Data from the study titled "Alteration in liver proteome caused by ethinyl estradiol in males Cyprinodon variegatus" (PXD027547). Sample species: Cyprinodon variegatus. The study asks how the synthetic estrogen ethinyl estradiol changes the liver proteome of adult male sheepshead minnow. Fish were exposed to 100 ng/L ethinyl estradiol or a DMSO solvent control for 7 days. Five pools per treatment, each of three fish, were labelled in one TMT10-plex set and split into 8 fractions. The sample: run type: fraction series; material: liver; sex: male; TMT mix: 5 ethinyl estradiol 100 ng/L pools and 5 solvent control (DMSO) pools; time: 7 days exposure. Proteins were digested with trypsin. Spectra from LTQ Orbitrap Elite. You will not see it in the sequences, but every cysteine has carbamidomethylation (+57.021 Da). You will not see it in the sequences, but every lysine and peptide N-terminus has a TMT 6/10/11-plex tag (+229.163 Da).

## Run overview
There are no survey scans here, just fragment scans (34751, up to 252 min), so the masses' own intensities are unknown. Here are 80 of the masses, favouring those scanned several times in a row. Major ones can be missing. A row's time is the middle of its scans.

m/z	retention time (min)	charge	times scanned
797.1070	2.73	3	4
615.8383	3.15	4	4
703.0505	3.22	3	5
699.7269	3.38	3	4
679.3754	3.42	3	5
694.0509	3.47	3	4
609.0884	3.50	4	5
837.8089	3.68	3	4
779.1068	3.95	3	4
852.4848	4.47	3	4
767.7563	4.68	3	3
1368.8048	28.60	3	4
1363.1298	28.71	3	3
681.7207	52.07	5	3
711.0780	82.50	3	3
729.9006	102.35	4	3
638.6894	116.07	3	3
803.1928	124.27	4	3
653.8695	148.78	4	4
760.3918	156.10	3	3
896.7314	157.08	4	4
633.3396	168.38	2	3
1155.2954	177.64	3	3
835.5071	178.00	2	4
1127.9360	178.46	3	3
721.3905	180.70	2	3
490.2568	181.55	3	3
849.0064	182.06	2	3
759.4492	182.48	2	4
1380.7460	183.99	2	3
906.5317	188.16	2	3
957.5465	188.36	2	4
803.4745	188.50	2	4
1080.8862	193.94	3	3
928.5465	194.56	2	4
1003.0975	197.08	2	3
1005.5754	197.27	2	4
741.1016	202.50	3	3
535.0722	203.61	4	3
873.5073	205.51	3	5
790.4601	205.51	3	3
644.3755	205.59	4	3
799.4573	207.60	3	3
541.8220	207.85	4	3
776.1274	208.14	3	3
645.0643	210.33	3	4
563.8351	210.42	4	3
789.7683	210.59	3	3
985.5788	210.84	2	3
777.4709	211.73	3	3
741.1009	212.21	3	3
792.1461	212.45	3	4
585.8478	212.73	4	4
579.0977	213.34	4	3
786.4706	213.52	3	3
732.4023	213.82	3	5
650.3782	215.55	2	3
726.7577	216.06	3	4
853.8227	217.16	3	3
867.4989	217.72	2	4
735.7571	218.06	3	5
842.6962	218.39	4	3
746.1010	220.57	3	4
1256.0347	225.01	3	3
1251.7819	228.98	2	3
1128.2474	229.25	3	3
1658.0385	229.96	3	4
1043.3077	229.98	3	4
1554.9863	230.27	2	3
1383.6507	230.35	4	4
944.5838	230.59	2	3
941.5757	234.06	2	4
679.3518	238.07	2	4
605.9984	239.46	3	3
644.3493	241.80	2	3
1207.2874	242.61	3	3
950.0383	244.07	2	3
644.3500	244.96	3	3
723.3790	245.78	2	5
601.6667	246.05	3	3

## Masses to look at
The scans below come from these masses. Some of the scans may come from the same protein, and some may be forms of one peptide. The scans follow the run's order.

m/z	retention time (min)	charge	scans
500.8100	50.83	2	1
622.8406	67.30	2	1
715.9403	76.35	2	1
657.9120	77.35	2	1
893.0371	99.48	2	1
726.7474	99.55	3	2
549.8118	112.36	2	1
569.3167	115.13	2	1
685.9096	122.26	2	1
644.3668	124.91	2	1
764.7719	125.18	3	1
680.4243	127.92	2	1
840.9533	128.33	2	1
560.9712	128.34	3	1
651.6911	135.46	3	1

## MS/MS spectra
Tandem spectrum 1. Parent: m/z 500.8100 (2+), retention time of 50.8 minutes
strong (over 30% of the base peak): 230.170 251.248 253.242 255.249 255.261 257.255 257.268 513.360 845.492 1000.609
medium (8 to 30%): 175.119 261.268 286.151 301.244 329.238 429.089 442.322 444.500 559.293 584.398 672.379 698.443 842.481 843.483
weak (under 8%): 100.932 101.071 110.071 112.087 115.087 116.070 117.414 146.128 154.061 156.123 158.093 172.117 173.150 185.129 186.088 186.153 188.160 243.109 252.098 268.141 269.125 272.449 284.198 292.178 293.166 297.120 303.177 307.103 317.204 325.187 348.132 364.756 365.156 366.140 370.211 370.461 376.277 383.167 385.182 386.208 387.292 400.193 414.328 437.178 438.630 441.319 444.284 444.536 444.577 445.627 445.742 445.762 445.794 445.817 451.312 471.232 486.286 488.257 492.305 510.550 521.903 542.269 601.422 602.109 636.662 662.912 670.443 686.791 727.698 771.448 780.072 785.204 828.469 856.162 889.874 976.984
Assignments:
- y1 +R, 175.119
- y2 +Q, 303.177
- y4 +AN, 488.257
- y5 +A, 559.293
- y6 +L, 672.379
- b1 +V, 329.238
- b2 +L, 442.322
- b3 +A, 513.360
- b4 +A, 584.398
- b5 +N, 698.443
- y1-NH3, 158.093
- y2-NH3, 286.151
- y3-NH3, 400.193
- y4-NH3, 471.232
- y5-NH3, 542.269
- a1, 301.244
- a2, 414.328
- a5, 670.443
- precursor, 1000.609
- int(LAAN), 370.211
- int(AANQ), 385.182
- Q immonium, 101.071
- R-NH3 immonium, 112.087
- tag ion, 230.170
What it could be:
  VLAANQR [good]
Protein: Niemann-Pick disease, type C1 (A0A3Q2DFM1)

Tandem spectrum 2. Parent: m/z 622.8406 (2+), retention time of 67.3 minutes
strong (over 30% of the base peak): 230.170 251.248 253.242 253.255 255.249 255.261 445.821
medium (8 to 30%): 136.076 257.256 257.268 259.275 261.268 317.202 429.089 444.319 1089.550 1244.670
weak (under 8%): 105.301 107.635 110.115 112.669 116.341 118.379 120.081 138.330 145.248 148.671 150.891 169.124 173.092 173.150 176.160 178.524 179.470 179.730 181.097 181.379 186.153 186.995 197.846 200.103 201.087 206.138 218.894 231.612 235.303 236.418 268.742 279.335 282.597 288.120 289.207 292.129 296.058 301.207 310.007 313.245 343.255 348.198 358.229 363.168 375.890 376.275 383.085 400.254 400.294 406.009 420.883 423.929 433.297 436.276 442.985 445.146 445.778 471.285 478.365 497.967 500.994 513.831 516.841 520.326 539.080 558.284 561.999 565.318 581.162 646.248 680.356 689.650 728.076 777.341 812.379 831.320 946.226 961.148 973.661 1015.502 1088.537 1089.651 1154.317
Assignments:
- y1 +K, 376.275
- y2 +G, 433.297
- y3 +S, 520.326
- y4 +C, 680.356
- b1 +S, 317.202
- b3 +FT, 565.318
- b5 +CS, 812.379
- a1, 289.207
- a2, 436.276
- precursor, 1244.670
- F immonium, 120.081
- tag ion, 230.170
What it could be:
  SFTCSGK [tentative]
Protein: Perforin-1-like (A0A3Q2E3W9), if the peptide is right

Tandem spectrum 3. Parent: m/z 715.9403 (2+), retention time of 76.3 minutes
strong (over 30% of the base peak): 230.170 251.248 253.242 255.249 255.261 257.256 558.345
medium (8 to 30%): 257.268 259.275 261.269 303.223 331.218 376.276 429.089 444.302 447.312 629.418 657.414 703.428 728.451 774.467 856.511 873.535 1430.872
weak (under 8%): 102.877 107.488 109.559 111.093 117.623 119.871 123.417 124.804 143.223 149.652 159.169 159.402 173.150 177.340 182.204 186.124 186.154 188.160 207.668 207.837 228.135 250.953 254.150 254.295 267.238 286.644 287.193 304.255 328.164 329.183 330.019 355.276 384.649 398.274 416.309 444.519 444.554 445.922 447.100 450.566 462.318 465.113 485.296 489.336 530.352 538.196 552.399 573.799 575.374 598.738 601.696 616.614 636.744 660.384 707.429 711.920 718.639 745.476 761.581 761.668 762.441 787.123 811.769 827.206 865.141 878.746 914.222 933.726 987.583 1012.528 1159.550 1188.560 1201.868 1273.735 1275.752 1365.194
Assignments:
- y1 +K, 376.276
- y2 +A, 447.312
- y3 +Q, 575.374
- y4 +Q, 703.428
- y5 +A, 774.467
- y6 +V, 873.535
- y7 +N, 987.583
- b1 +T, 331.218
- b2 +I, 444.302
- b3 +N, 558.345
- b4 +V, 657.414
- b5 +A, 728.451
- b6 +Q, 856.511
- a1, 303.223
- a2, 416.309
- a3, 530.352
- a4, 629.418
- precursor-NH3^2, 707.429
- precursor, 1430.872
- int(AQQ), 328.164
- tag ion, 230.170
What it could be:
  TINVAQQAK [firm]
Protein: Myotubularin-related protein 9 (A0A3Q2FKM6)

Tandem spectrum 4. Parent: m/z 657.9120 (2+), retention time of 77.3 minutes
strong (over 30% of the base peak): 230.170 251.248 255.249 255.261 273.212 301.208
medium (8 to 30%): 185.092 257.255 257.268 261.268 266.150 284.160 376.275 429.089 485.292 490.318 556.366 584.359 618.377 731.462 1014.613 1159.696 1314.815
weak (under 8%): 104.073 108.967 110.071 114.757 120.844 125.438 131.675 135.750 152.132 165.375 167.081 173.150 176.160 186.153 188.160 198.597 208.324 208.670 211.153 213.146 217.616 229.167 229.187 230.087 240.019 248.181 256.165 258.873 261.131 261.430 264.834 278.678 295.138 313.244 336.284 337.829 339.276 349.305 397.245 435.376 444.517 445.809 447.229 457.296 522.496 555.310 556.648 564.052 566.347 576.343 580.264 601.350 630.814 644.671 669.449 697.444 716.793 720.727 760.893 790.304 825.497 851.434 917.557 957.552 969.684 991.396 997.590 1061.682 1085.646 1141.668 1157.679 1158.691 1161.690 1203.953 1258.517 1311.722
Assignments:
- y1 +K, 376.275
- y2 +N, 490.318
- y3 +Q, 618.377
- y4 +I, 731.462
- y6 +SV, 917.557
- y7 +P, 1014.613
- b1 +A, 301.208
- b3 +PS, 485.292
- b4 +V, 584.359
- b5 +I, 697.444
- b6 +Q, 825.497
- y3-NH3, 601.350
- y7-NH3, 997.590
- b4-H2O, 566.347
- a1, 273.212
- a3, 457.296
- a4, 556.366
- a5, 669.449
- precursor, 1314.815
- int(PSV-H2O), 266.150
- int(PSV), 284.160
- int(PSVI), 397.245
- tag ion, 230.170
What it could be:
  APSVIQNK [firm]
Protein: Alpha-mannosidase (A0A3Q2E2J6)

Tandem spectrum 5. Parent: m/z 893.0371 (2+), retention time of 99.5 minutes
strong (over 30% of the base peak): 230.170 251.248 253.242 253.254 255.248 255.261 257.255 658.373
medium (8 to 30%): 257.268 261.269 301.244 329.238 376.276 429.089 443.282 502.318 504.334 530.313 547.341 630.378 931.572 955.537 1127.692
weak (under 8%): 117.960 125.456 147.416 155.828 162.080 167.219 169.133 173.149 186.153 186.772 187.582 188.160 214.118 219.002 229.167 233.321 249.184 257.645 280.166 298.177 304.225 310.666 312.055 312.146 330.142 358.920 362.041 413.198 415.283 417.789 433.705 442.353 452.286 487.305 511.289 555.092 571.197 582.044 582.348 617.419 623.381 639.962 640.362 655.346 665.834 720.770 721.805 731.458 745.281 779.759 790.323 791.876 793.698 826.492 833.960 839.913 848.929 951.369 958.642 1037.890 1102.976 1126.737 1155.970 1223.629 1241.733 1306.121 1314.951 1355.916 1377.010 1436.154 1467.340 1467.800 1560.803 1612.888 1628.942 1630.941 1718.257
Assignments:
- y1 +K, 376.276
- y2 +Q, 504.334
- y3 +L, 617.419
- y4 +N, 731.458
- y6 +TV, 931.572
- y8 +PV, 1127.692
- b1 +V, 329.238
- b2 +N, 443.282
- b3 +S, 530.313
- b4 +Q, 658.373
- b7 +PVT, 955.537
- y2-NH3, 487.305
- b4-H2O, 640.362
- a1, 301.244
- a2, 415.283
- a3, 502.318
- a4, 630.378
- tag ion, 230.170
What it could be:
  VNSQPVTVNLQK [firm]
Protein: Alpha-mannosidase (A0A3Q2E2J6)

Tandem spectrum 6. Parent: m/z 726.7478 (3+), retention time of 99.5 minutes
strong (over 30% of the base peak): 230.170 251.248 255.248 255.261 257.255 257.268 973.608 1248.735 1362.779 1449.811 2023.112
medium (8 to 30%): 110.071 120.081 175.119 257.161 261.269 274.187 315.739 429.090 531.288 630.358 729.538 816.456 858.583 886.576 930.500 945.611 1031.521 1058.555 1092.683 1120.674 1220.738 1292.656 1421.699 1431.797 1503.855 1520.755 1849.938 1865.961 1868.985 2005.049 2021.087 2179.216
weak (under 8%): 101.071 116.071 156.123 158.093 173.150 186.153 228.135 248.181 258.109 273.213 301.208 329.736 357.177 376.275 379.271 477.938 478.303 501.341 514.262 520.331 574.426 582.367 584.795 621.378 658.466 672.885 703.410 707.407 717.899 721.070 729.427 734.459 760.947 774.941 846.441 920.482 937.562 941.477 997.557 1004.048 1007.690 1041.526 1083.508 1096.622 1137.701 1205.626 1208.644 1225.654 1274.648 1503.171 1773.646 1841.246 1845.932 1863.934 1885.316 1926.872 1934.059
Assignments:
- y1 +R, 175.119
- y2 +V, 274.187
- y4 +QE, 531.288
- y5 +V, 630.358
- y6 +V, 729.427
- y7 +S, 816.456
- y8 +N, 930.500
- y9 +Q, 1058.555
- y10 +F, 1205.626
- y11 +S, 1292.656
- y12 +E, 1421.699
- b1 +A, 301.208
- b2 +K, 658.466
- b2^2, 329.736
- b3^2 +V, 379.271
- b4 +E, 886.576
- b5 +S, 973.608
- b6 +F, 1120.674
- b7 +Q, 1248.735
- b8 +N, 1362.779
- b9 +S, 1449.811
- b10^2 +V, 774.941
- y1-NH3, 158.093
- y2-NH3, 257.161
- y4-NH3, 514.262
- y9-NH3, 1041.526
- y11-H2O, 1274.648
- b5-H2O^2, 478.303
- b8-H2O^2, 672.885
- b9-H2O, 1431.797
- a1, 273.213
- a3, 729.538
- a4, 858.583
- a5, 945.611
- a6, 1092.683
- a7, 1220.738
- precursor-NH3^3, 721.070
- int(VQE), 357.177
- Q immonium, 101.071
- F immonium, 120.081
- tag ion, 230.170
What it could be:
  AKVESFQNSVVQEVR [firm]
Protein: Alpha-mannosidase (A0A3Q2E2J6)

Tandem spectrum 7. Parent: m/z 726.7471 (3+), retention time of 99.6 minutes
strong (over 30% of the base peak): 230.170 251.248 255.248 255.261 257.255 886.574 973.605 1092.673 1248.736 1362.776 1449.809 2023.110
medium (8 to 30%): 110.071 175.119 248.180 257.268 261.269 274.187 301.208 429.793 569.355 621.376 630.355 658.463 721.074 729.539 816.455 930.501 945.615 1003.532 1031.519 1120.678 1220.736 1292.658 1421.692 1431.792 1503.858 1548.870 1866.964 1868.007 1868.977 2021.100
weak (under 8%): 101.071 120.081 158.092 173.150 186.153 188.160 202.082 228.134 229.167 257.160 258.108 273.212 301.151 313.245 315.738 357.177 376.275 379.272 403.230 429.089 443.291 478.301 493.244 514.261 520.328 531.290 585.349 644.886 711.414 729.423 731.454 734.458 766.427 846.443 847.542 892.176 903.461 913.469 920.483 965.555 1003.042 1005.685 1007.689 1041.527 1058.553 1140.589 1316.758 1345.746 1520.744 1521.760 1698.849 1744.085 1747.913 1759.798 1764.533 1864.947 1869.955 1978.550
Same precursor as scan 6 and at about the same time. Recurring here: that scan's y4, y5, y6, y7, y8, y9, y11 and y12.
Assignments:
- y1 +R, 175.119
- y2 +V, 274.187
- y3 +E, 403.230
- y4 +Q, 531.290
- y5 +V, 630.355
- y6 +V, 729.423
- y7 +S, 816.455
- y8 +N, 930.501
- y9 +Q, 1058.553
- y11 +SF, 1292.658
- y12 +E, 1421.692
- b1 +A, 301.208
- b2 +K, 658.463
- b3^2 +V, 379.272
- b4 +E, 886.574
- b5 +S, 973.605
- b6 +F, 1120.678
- b7 +Q, 1248.736
- b8 +N, 1362.776
- b9 +S, 1449.809
- b10 +V, 1548.870
- y1-NH3, 158.092
- y2-NH3, 257.160
- y4-NH3, 514.261
- y6-H2O, 711.414
- y8-NH3, 913.469
- y9-NH3, 1041.527
- b5-H2O^2, 478.301
- b8-NH3, 1345.746
- b9-H2O, 1431.792
- b10-NH3^2, 766.427
- a1, 273.212
- a3, 729.539
- a5, 945.615
- a7, 1220.736
- precursor-NH3^3, 721.074
- int(NSV), 301.151
- int(VQE), 357.177
- Q immonium, 101.071
- F immonium, 120.081
- tag ion, 230.170
What it could be:
  AKVESFQNSVVQEVR [firm]
Protein: Alpha-mannosidase (A0A3Q2E2J6)

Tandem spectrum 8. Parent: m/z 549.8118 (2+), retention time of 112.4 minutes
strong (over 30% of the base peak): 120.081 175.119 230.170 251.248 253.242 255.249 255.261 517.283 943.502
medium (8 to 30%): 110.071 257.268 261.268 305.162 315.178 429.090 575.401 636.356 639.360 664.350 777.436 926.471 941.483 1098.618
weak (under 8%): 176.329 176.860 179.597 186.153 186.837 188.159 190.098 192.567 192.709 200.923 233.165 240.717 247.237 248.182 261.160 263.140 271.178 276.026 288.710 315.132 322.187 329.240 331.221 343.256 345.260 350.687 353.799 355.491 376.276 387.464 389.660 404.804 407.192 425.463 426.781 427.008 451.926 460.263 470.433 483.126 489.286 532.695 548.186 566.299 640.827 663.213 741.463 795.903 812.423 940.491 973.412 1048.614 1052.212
Assignments:
- y1 +R, 175.119
- y2 +F, 322.187
- y5 +GFL, 639.360
- b1 +T, 331.221
- b2 +E, 460.263
- b3 +G, 517.283
- b4 +F, 664.350
- b5 +L, 777.436
- y2-NH3, 305.162
- a3, 489.286
- a4, 636.356
- precursor, 1098.618
- F immonium, 120.081
- tag ion, 230.170
What it could be:
  TEGFLFR [fair]
Protein: Niemann-Pick disease, type C1 (A0A3Q2DFM1), if the peptide is right

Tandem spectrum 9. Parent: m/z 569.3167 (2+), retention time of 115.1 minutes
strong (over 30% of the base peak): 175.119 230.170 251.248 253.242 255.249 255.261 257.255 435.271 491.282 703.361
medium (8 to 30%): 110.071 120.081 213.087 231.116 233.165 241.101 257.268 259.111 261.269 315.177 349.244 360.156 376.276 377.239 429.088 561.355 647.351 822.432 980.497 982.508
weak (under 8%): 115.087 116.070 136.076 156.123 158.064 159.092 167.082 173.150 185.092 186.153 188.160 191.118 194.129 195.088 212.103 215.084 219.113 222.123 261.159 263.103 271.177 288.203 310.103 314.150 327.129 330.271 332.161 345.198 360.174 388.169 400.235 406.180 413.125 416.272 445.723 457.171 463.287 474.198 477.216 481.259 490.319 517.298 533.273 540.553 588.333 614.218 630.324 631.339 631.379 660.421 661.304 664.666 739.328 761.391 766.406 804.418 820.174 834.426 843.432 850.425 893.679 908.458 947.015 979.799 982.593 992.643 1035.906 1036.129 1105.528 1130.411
Assignments:
- y1 +R, 175.119
- y2 +I, 288.203
- y3 +F, 435.271
- y5 +PD, 647.351
- y6 +N, 761.391
- b1 +F, 377.239
- b2 +N, 491.282
- b3 +P, 588.333
- b4 +D, 703.361
- b5 +F, 850.425
- y2-NH3, 271.177
- y4-NH3, 533.273
- y5-NH3, 630.324
- y5-H2O^2, 315.177
- a1, 349.244
- a2, 463.287
- a5, 822.432
- int(NPD), 327.129
- int(PDF), 360.156
- int(NPDF), 474.198
- F immonium, 120.081
- tag ion, 230.170
What it could be:
  FNPDFIR [firm]
Protein: Complement component C8 beta chain (A0A3Q2FVT8)

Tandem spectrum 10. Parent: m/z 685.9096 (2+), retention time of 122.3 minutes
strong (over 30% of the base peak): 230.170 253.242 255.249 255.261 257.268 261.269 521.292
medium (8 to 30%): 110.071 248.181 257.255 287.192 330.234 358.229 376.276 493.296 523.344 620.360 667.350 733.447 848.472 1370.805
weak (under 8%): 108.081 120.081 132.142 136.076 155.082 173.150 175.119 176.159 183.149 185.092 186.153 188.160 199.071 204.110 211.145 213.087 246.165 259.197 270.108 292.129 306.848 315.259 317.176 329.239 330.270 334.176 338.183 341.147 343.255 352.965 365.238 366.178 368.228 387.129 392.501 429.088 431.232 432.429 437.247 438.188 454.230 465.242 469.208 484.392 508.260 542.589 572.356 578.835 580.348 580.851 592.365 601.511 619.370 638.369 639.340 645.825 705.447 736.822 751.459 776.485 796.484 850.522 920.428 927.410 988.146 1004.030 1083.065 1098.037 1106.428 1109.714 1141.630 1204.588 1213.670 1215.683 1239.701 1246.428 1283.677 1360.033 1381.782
Assignments:
- y1 +K, 376.276
- y2 +F, 523.344
- y3 +D, 638.369
- y4 +I, 751.459
- y5 +V, 850.522
- b1 +G, 287.192
- b2 +A, 358.229
- b3 +Y, 521.292
- b4 +V, 620.360
- b5 +I, 733.447
- b6 +D, 848.472
- a1, 259.197
- a2, 330.234
- a3, 493.296
- a4, 592.365
- a5, 705.447
- precursor, 1370.805
- int(AYV), 334.176
- F immonium, 120.081
- Y immonium, 136.076
- tag ion, 230.170
What it could be:
  GAYVIDFK [firm]
Protein: Perforin-1-like (A0A3Q2E3W9)

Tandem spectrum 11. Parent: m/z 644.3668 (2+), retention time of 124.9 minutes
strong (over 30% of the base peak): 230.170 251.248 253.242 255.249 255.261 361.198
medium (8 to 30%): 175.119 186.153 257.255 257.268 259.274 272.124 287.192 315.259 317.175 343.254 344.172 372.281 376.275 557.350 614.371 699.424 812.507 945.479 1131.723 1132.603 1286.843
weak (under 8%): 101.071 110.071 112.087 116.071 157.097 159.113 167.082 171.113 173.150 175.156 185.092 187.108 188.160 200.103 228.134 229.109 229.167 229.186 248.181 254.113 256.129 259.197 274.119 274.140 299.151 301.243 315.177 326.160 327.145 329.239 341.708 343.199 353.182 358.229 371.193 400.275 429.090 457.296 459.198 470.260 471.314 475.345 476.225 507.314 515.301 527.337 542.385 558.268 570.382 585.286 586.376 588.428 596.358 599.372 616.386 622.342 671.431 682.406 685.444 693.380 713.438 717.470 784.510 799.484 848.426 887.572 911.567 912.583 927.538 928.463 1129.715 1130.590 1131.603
Assignments:
- y1 +R, 175.119
- y2 +W, 361.198
- y3 +D, 476.225
- y7, 848.426
- y8 +P, 945.479
- b1 +L, 343.254
- b3 +PS, 527.337
- b4 +S, 614.371
- b5 +V, 713.438
- b6 +V, 812.507
- b7 +D, 927.538
- y2-NH3, 344.172
- y3-NH3, 459.198
- y4-NH3, 558.268
- b4-H2O, 596.358
- a1, 315.259
- a4, 586.376
- a5, 685.444
- a6, 784.510
- int(PSS-H2O), 254.113
- int(SSV-H2O), 256.129
- int(PSS), 272.124
- int(SSV), 274.140
- int(PSSV), 371.193
- int(PSSVV), 470.260
- int(PSSVVD), 585.286
- R-NH3 immonium, 112.087
- tag ion, 230.170
What it could be:
  LPSSVVDWR [firm]
Protein: Perforin-1-like (A0A3Q2E3W9)

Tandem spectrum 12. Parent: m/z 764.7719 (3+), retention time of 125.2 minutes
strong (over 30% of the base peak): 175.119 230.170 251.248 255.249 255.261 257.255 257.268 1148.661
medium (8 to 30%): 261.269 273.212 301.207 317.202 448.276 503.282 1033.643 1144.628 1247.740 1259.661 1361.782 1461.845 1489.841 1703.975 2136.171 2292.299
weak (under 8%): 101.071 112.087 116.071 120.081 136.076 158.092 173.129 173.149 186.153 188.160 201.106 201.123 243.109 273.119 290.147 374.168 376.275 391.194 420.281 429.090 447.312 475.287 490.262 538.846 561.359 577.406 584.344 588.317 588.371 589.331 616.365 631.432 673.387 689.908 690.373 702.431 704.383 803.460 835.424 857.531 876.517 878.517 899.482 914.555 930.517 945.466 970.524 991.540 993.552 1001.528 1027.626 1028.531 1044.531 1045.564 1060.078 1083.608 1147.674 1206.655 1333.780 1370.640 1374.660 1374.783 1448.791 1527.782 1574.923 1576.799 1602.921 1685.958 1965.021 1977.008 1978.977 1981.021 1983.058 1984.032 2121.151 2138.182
Assignments:
- y1 +R, 175.119
- y2 +D, 290.147
- y3 +T, 391.194
- y4 +V, 490.262
- y5 +V, 589.331
- y6 +T, 690.373
- y7 +L, 803.460
- y9 +NQ, 1045.564
- y10 +V, 1144.628
- y11 +D, 1259.661
- b1 +A, 301.207
- b2 +F, 448.276
- b3 +I, 561.359
- b5 +KD, 1033.643
- b6 +D, 1148.661
- b7 +V, 1247.740
- b8 +N, 1361.782
- b9 +Q, 1489.841
- b10 +L, 1602.921
- b11 +T, 1703.975
- y1-NH3, 158.092
- y2-NH3, 273.119
- y3-NH3, 374.168
- y9-NH3, 1028.531
- b11-H2O, 1685.958
- a1, 273.212
- a2, 420.281
- a8, 1333.780
- a9, 1461.845
- a10, 1574.923
- precursor, 2292.299
- int(KDD), 588.317
- Q immonium, 101.071
- R-NH3 immonium, 112.087
- F immonium, 120.081
- tag ion, 230.170
What it could be:
  AFIKDDVNQLTVVTDR [firm]
Protein: Alpha-mannosidase (A0A3Q2E2J6)
Likely co-fragmented peptide: SWLGPEAIAK (2+, m/z 765.46): y1 376.275, y2 447.312, b2 503.282, b3 616.365, y4 631.432, b4 673.387, y6 857.531, b6 899.482, y7 914.555, b7 970.524, b8 1083.608

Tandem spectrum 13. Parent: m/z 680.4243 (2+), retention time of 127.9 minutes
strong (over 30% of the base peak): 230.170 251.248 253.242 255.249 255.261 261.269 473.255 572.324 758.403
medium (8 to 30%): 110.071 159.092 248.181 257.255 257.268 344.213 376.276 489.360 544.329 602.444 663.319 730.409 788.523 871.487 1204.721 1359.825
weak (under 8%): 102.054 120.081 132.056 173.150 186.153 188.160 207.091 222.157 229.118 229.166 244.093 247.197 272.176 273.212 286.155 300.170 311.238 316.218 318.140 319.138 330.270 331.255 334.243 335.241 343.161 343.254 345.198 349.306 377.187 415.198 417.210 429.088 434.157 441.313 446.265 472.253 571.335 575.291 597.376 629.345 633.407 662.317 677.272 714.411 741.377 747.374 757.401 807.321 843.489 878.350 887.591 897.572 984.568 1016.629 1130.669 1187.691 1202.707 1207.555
Assignments:
- y1 +K, 376.276
- y2 +L, 489.360
- y3 +I, 602.444
- y4 +W, 788.523
- y5 +V, 887.591
- y6 +E, 1016.629
- b1 +N, 344.213
- b2 +E, 473.255
- b3 +V, 572.324
- b4 +W, 758.403
- b5 +I, 871.487
- b6 +L, 984.568
- b4-NH3, 741.377
- a1, 316.218
- a3, 544.329
- a4, 730.409
- a5, 843.489
- int(EVW), 415.198
- E immonium, 102.054
- W immonium, 159.092
- tag ion, 230.170
What it could be:
  NEVWILK [firm]
Protein: Heme binding protein 2 (A0A3Q2G4X8)

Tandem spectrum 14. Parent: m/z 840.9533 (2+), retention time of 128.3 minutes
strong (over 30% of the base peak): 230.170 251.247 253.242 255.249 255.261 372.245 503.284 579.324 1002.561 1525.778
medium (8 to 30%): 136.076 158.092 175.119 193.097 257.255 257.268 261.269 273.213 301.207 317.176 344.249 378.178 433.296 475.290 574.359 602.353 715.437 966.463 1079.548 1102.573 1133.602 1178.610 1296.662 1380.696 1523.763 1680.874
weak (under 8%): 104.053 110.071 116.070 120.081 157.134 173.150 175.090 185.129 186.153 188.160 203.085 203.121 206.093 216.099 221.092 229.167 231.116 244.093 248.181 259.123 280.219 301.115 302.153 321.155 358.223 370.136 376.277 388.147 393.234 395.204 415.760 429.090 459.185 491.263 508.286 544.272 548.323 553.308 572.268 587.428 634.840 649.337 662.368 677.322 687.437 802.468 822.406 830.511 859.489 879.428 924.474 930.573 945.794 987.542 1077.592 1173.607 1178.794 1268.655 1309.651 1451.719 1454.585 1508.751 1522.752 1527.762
Assignments:
- y1 +R, 175.119
- y3 +GY, 395.204
- y4 +L, 508.286
- y5 +A, 579.324
- y8 +AGD, 822.406
- y9 +G, 879.428
- y10 +S, 966.463
- y11 +L, 1079.548
- y12 +V, 1178.610
- y13 +M, 1309.651
- y14 +A, 1380.696
- b1 +A, 301.207
- b2 +A, 372.245
- b3 +M, 503.284
- b4 +V, 602.353
- b5 +L, 715.437
- b6 +S, 802.468
- b7 +G, 859.489
- b9 +AG, 987.542
- b10 +D, 1102.573
- b11 +A, 1173.607
- y1-NH3, 158.092
- y2-NH3, 321.155
- y3-NH3, 378.178
- y4-NH3, 491.263
- y6-NH3, 677.322
- a1, 273.213
- a2, 344.249
- a3, 475.290
- a4, 574.359
- a5, 687.437
- int(SGA), 216.099
- int(AGD), 244.093
- int(GAGD), 301.115
- int(AMV), 302.153
- M immonium, 104.053
- Y immonium, 136.076
- tag ion, 230.170
What it could be:
  AAMVLSGAGDALGYR [firm]
Protein: ADP-ribosylarginine hydrolase (A0A3Q2D4C3)

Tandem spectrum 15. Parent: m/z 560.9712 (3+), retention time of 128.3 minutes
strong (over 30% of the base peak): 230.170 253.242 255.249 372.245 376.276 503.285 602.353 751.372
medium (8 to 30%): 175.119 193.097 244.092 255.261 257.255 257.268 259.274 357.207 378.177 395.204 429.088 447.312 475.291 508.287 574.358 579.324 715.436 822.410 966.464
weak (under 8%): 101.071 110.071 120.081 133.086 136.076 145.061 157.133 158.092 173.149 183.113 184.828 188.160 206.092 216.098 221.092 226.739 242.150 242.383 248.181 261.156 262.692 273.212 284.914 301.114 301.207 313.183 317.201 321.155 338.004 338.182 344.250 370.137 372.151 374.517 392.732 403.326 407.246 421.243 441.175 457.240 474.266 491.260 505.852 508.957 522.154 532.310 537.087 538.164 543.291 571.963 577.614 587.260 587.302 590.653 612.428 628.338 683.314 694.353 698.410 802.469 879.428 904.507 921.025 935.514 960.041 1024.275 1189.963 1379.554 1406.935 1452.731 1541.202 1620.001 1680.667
The same neutral mass as scan 14, at another charge and at about the same time. The peaks in common include that scan's b6, y1, y3, y4, y5, y8, y9 and y10.
Assignments:
- y1 +R, 175.119
- y2 +Y, 338.182
- y3 +G, 395.204
- y4 +L, 508.287
- y5 +A, 579.324
- y6 +D, 694.353
- y7 +G, 751.372
- y8 +A, 822.410
- y9 +G, 879.428
- y10 +S, 966.464
- b1 +A, 301.207
- b2 +A, 372.245
- b3 +M, 503.285
- b4 +V, 602.353
- b5 +L, 715.436
- b6 +S, 802.469
- y1-NH3, 158.092
- y2-NH3, 321.155
- y3-NH3, 378.177
- y4-NH3, 491.260
- a1, 273.212
- a2, 344.250
- a3, 475.291
- a4, 574.358
- int(SG), 145.061
- int(GY-CO), 193.097
- int(SGA), 216.098
- int(GY), 221.092
- int(ALG), 242.150
- int(AGD), 244.092
- int(GAGD), 301.114
- Y immonium, 136.076
- tag ion, 230.170
What it could be:
  AAMVLSGAGDALGYR [firm]
Protein: ADP-ribosylarginine hydrolase (A0A3Q2D4C3)

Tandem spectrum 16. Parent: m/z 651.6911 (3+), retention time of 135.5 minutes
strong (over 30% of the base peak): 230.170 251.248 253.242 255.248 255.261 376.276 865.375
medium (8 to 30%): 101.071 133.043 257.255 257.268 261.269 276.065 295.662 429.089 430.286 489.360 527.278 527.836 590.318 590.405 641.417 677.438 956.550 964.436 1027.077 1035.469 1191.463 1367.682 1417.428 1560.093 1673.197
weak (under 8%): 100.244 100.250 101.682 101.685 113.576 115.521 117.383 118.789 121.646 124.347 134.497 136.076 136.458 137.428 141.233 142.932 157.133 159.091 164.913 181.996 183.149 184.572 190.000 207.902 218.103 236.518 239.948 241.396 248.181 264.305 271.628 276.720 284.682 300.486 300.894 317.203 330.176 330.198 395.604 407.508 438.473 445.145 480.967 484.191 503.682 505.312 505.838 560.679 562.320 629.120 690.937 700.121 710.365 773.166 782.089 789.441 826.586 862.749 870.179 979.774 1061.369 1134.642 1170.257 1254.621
Assignments:
- y1 +K, 376.276
- y2 +L, 489.360
- y3 +T, 590.405
- y4 +S, 677.438
- b1 +S, 317.203
- b2 +L, 430.286
- b3 +C, 590.318
- b5 +CD, 865.375
- b6 +V, 964.436
- b7 +A, 1035.469
- a3, 562.320
- Q immonium, 101.071
- C(cam) immonium, 133.043
- tag ion, 230.170
What it could be:
  SLCCDVAQLSTLK [firm]
Protein: Niemann-Pick disease, type C1 (A0A3Q2DFM1)

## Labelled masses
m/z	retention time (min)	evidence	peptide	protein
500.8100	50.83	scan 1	VLAANQR	Niemann-Pick disease, type C1 (A0A3Q2DFM1)
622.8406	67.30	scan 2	SFTCSGK (uncertain)	Perforin-1-like (A0A3Q2E3W9), if the peptide is right
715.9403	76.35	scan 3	TINVAQQAK	Myotubularin-related protein 9 (A0A3Q2FKM6)
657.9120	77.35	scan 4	APSVIQNK	Alpha-mannosidase (A0A3Q2E2J6)
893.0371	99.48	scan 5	VNSQPVTVNLQK	Alpha-mannosidase (A0A3Q2E2J6)
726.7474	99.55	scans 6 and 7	AKVESFQNSVVQEVR	Alpha-mannosidase (A0A3Q2E2J6)
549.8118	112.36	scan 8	TEGFLFR (uncertain)	Niemann-Pick disease, type C1 (A0A3Q2DFM1), if the peptide is right
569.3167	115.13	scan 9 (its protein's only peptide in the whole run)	FNPDFIR	Complement component C8 beta chain (A0A3Q2FVT8) (rests on one peptide)
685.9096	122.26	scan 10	GAYVIDFK	Perforin-1-like (A0A3Q2E3W9)
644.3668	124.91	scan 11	LPSSVVDWR	Perforin-1-like (A0A3Q2E3W9)
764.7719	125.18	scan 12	AFIKDDVNQLTVVTDR	Alpha-mannosidase (A0A3Q2E2J6)
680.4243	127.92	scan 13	NEVWILK	Heme binding protein 2 (A0A3Q2G4X8)
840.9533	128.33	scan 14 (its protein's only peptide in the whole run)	AAMVLSGAGDALGYR	ADP-ribosylarginine hydrolase (A0A3Q2D4C3) (rests on one peptide)
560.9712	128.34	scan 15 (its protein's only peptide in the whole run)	AAMVLSGAGDALGYR	ADP-ribosylarginine hydrolase (A0A3Q2D4C3) (rests on one peptide)
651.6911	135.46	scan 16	SLCCDVAQLSTLK	Niemann-Pick disease, type C1 (A0A3Q2DFM1)

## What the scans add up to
- Scans 1 and 16: 2 peptides of Niemann-Pick disease, type C1 (A0A3Q2DFM1). These scans cover residues 79-91 and 1252-1258 of its 1270 residues. Scan 8 may belong here too.
- Scans 4, 5, 6, 7 and 12: 4 peptides of Alpha-mannosidase (A0A3Q2E2J6). These scans cover residues 541-548, 615-629, 721-736 and 866-877 of its 944 residues.
- Scans 10 and 11: 2 peptides of Perforin-1-like (A0A3Q2E3W9). These scans cover residues 57-64 and 88-96 of its 516 residues. Scan 2 may belong here too.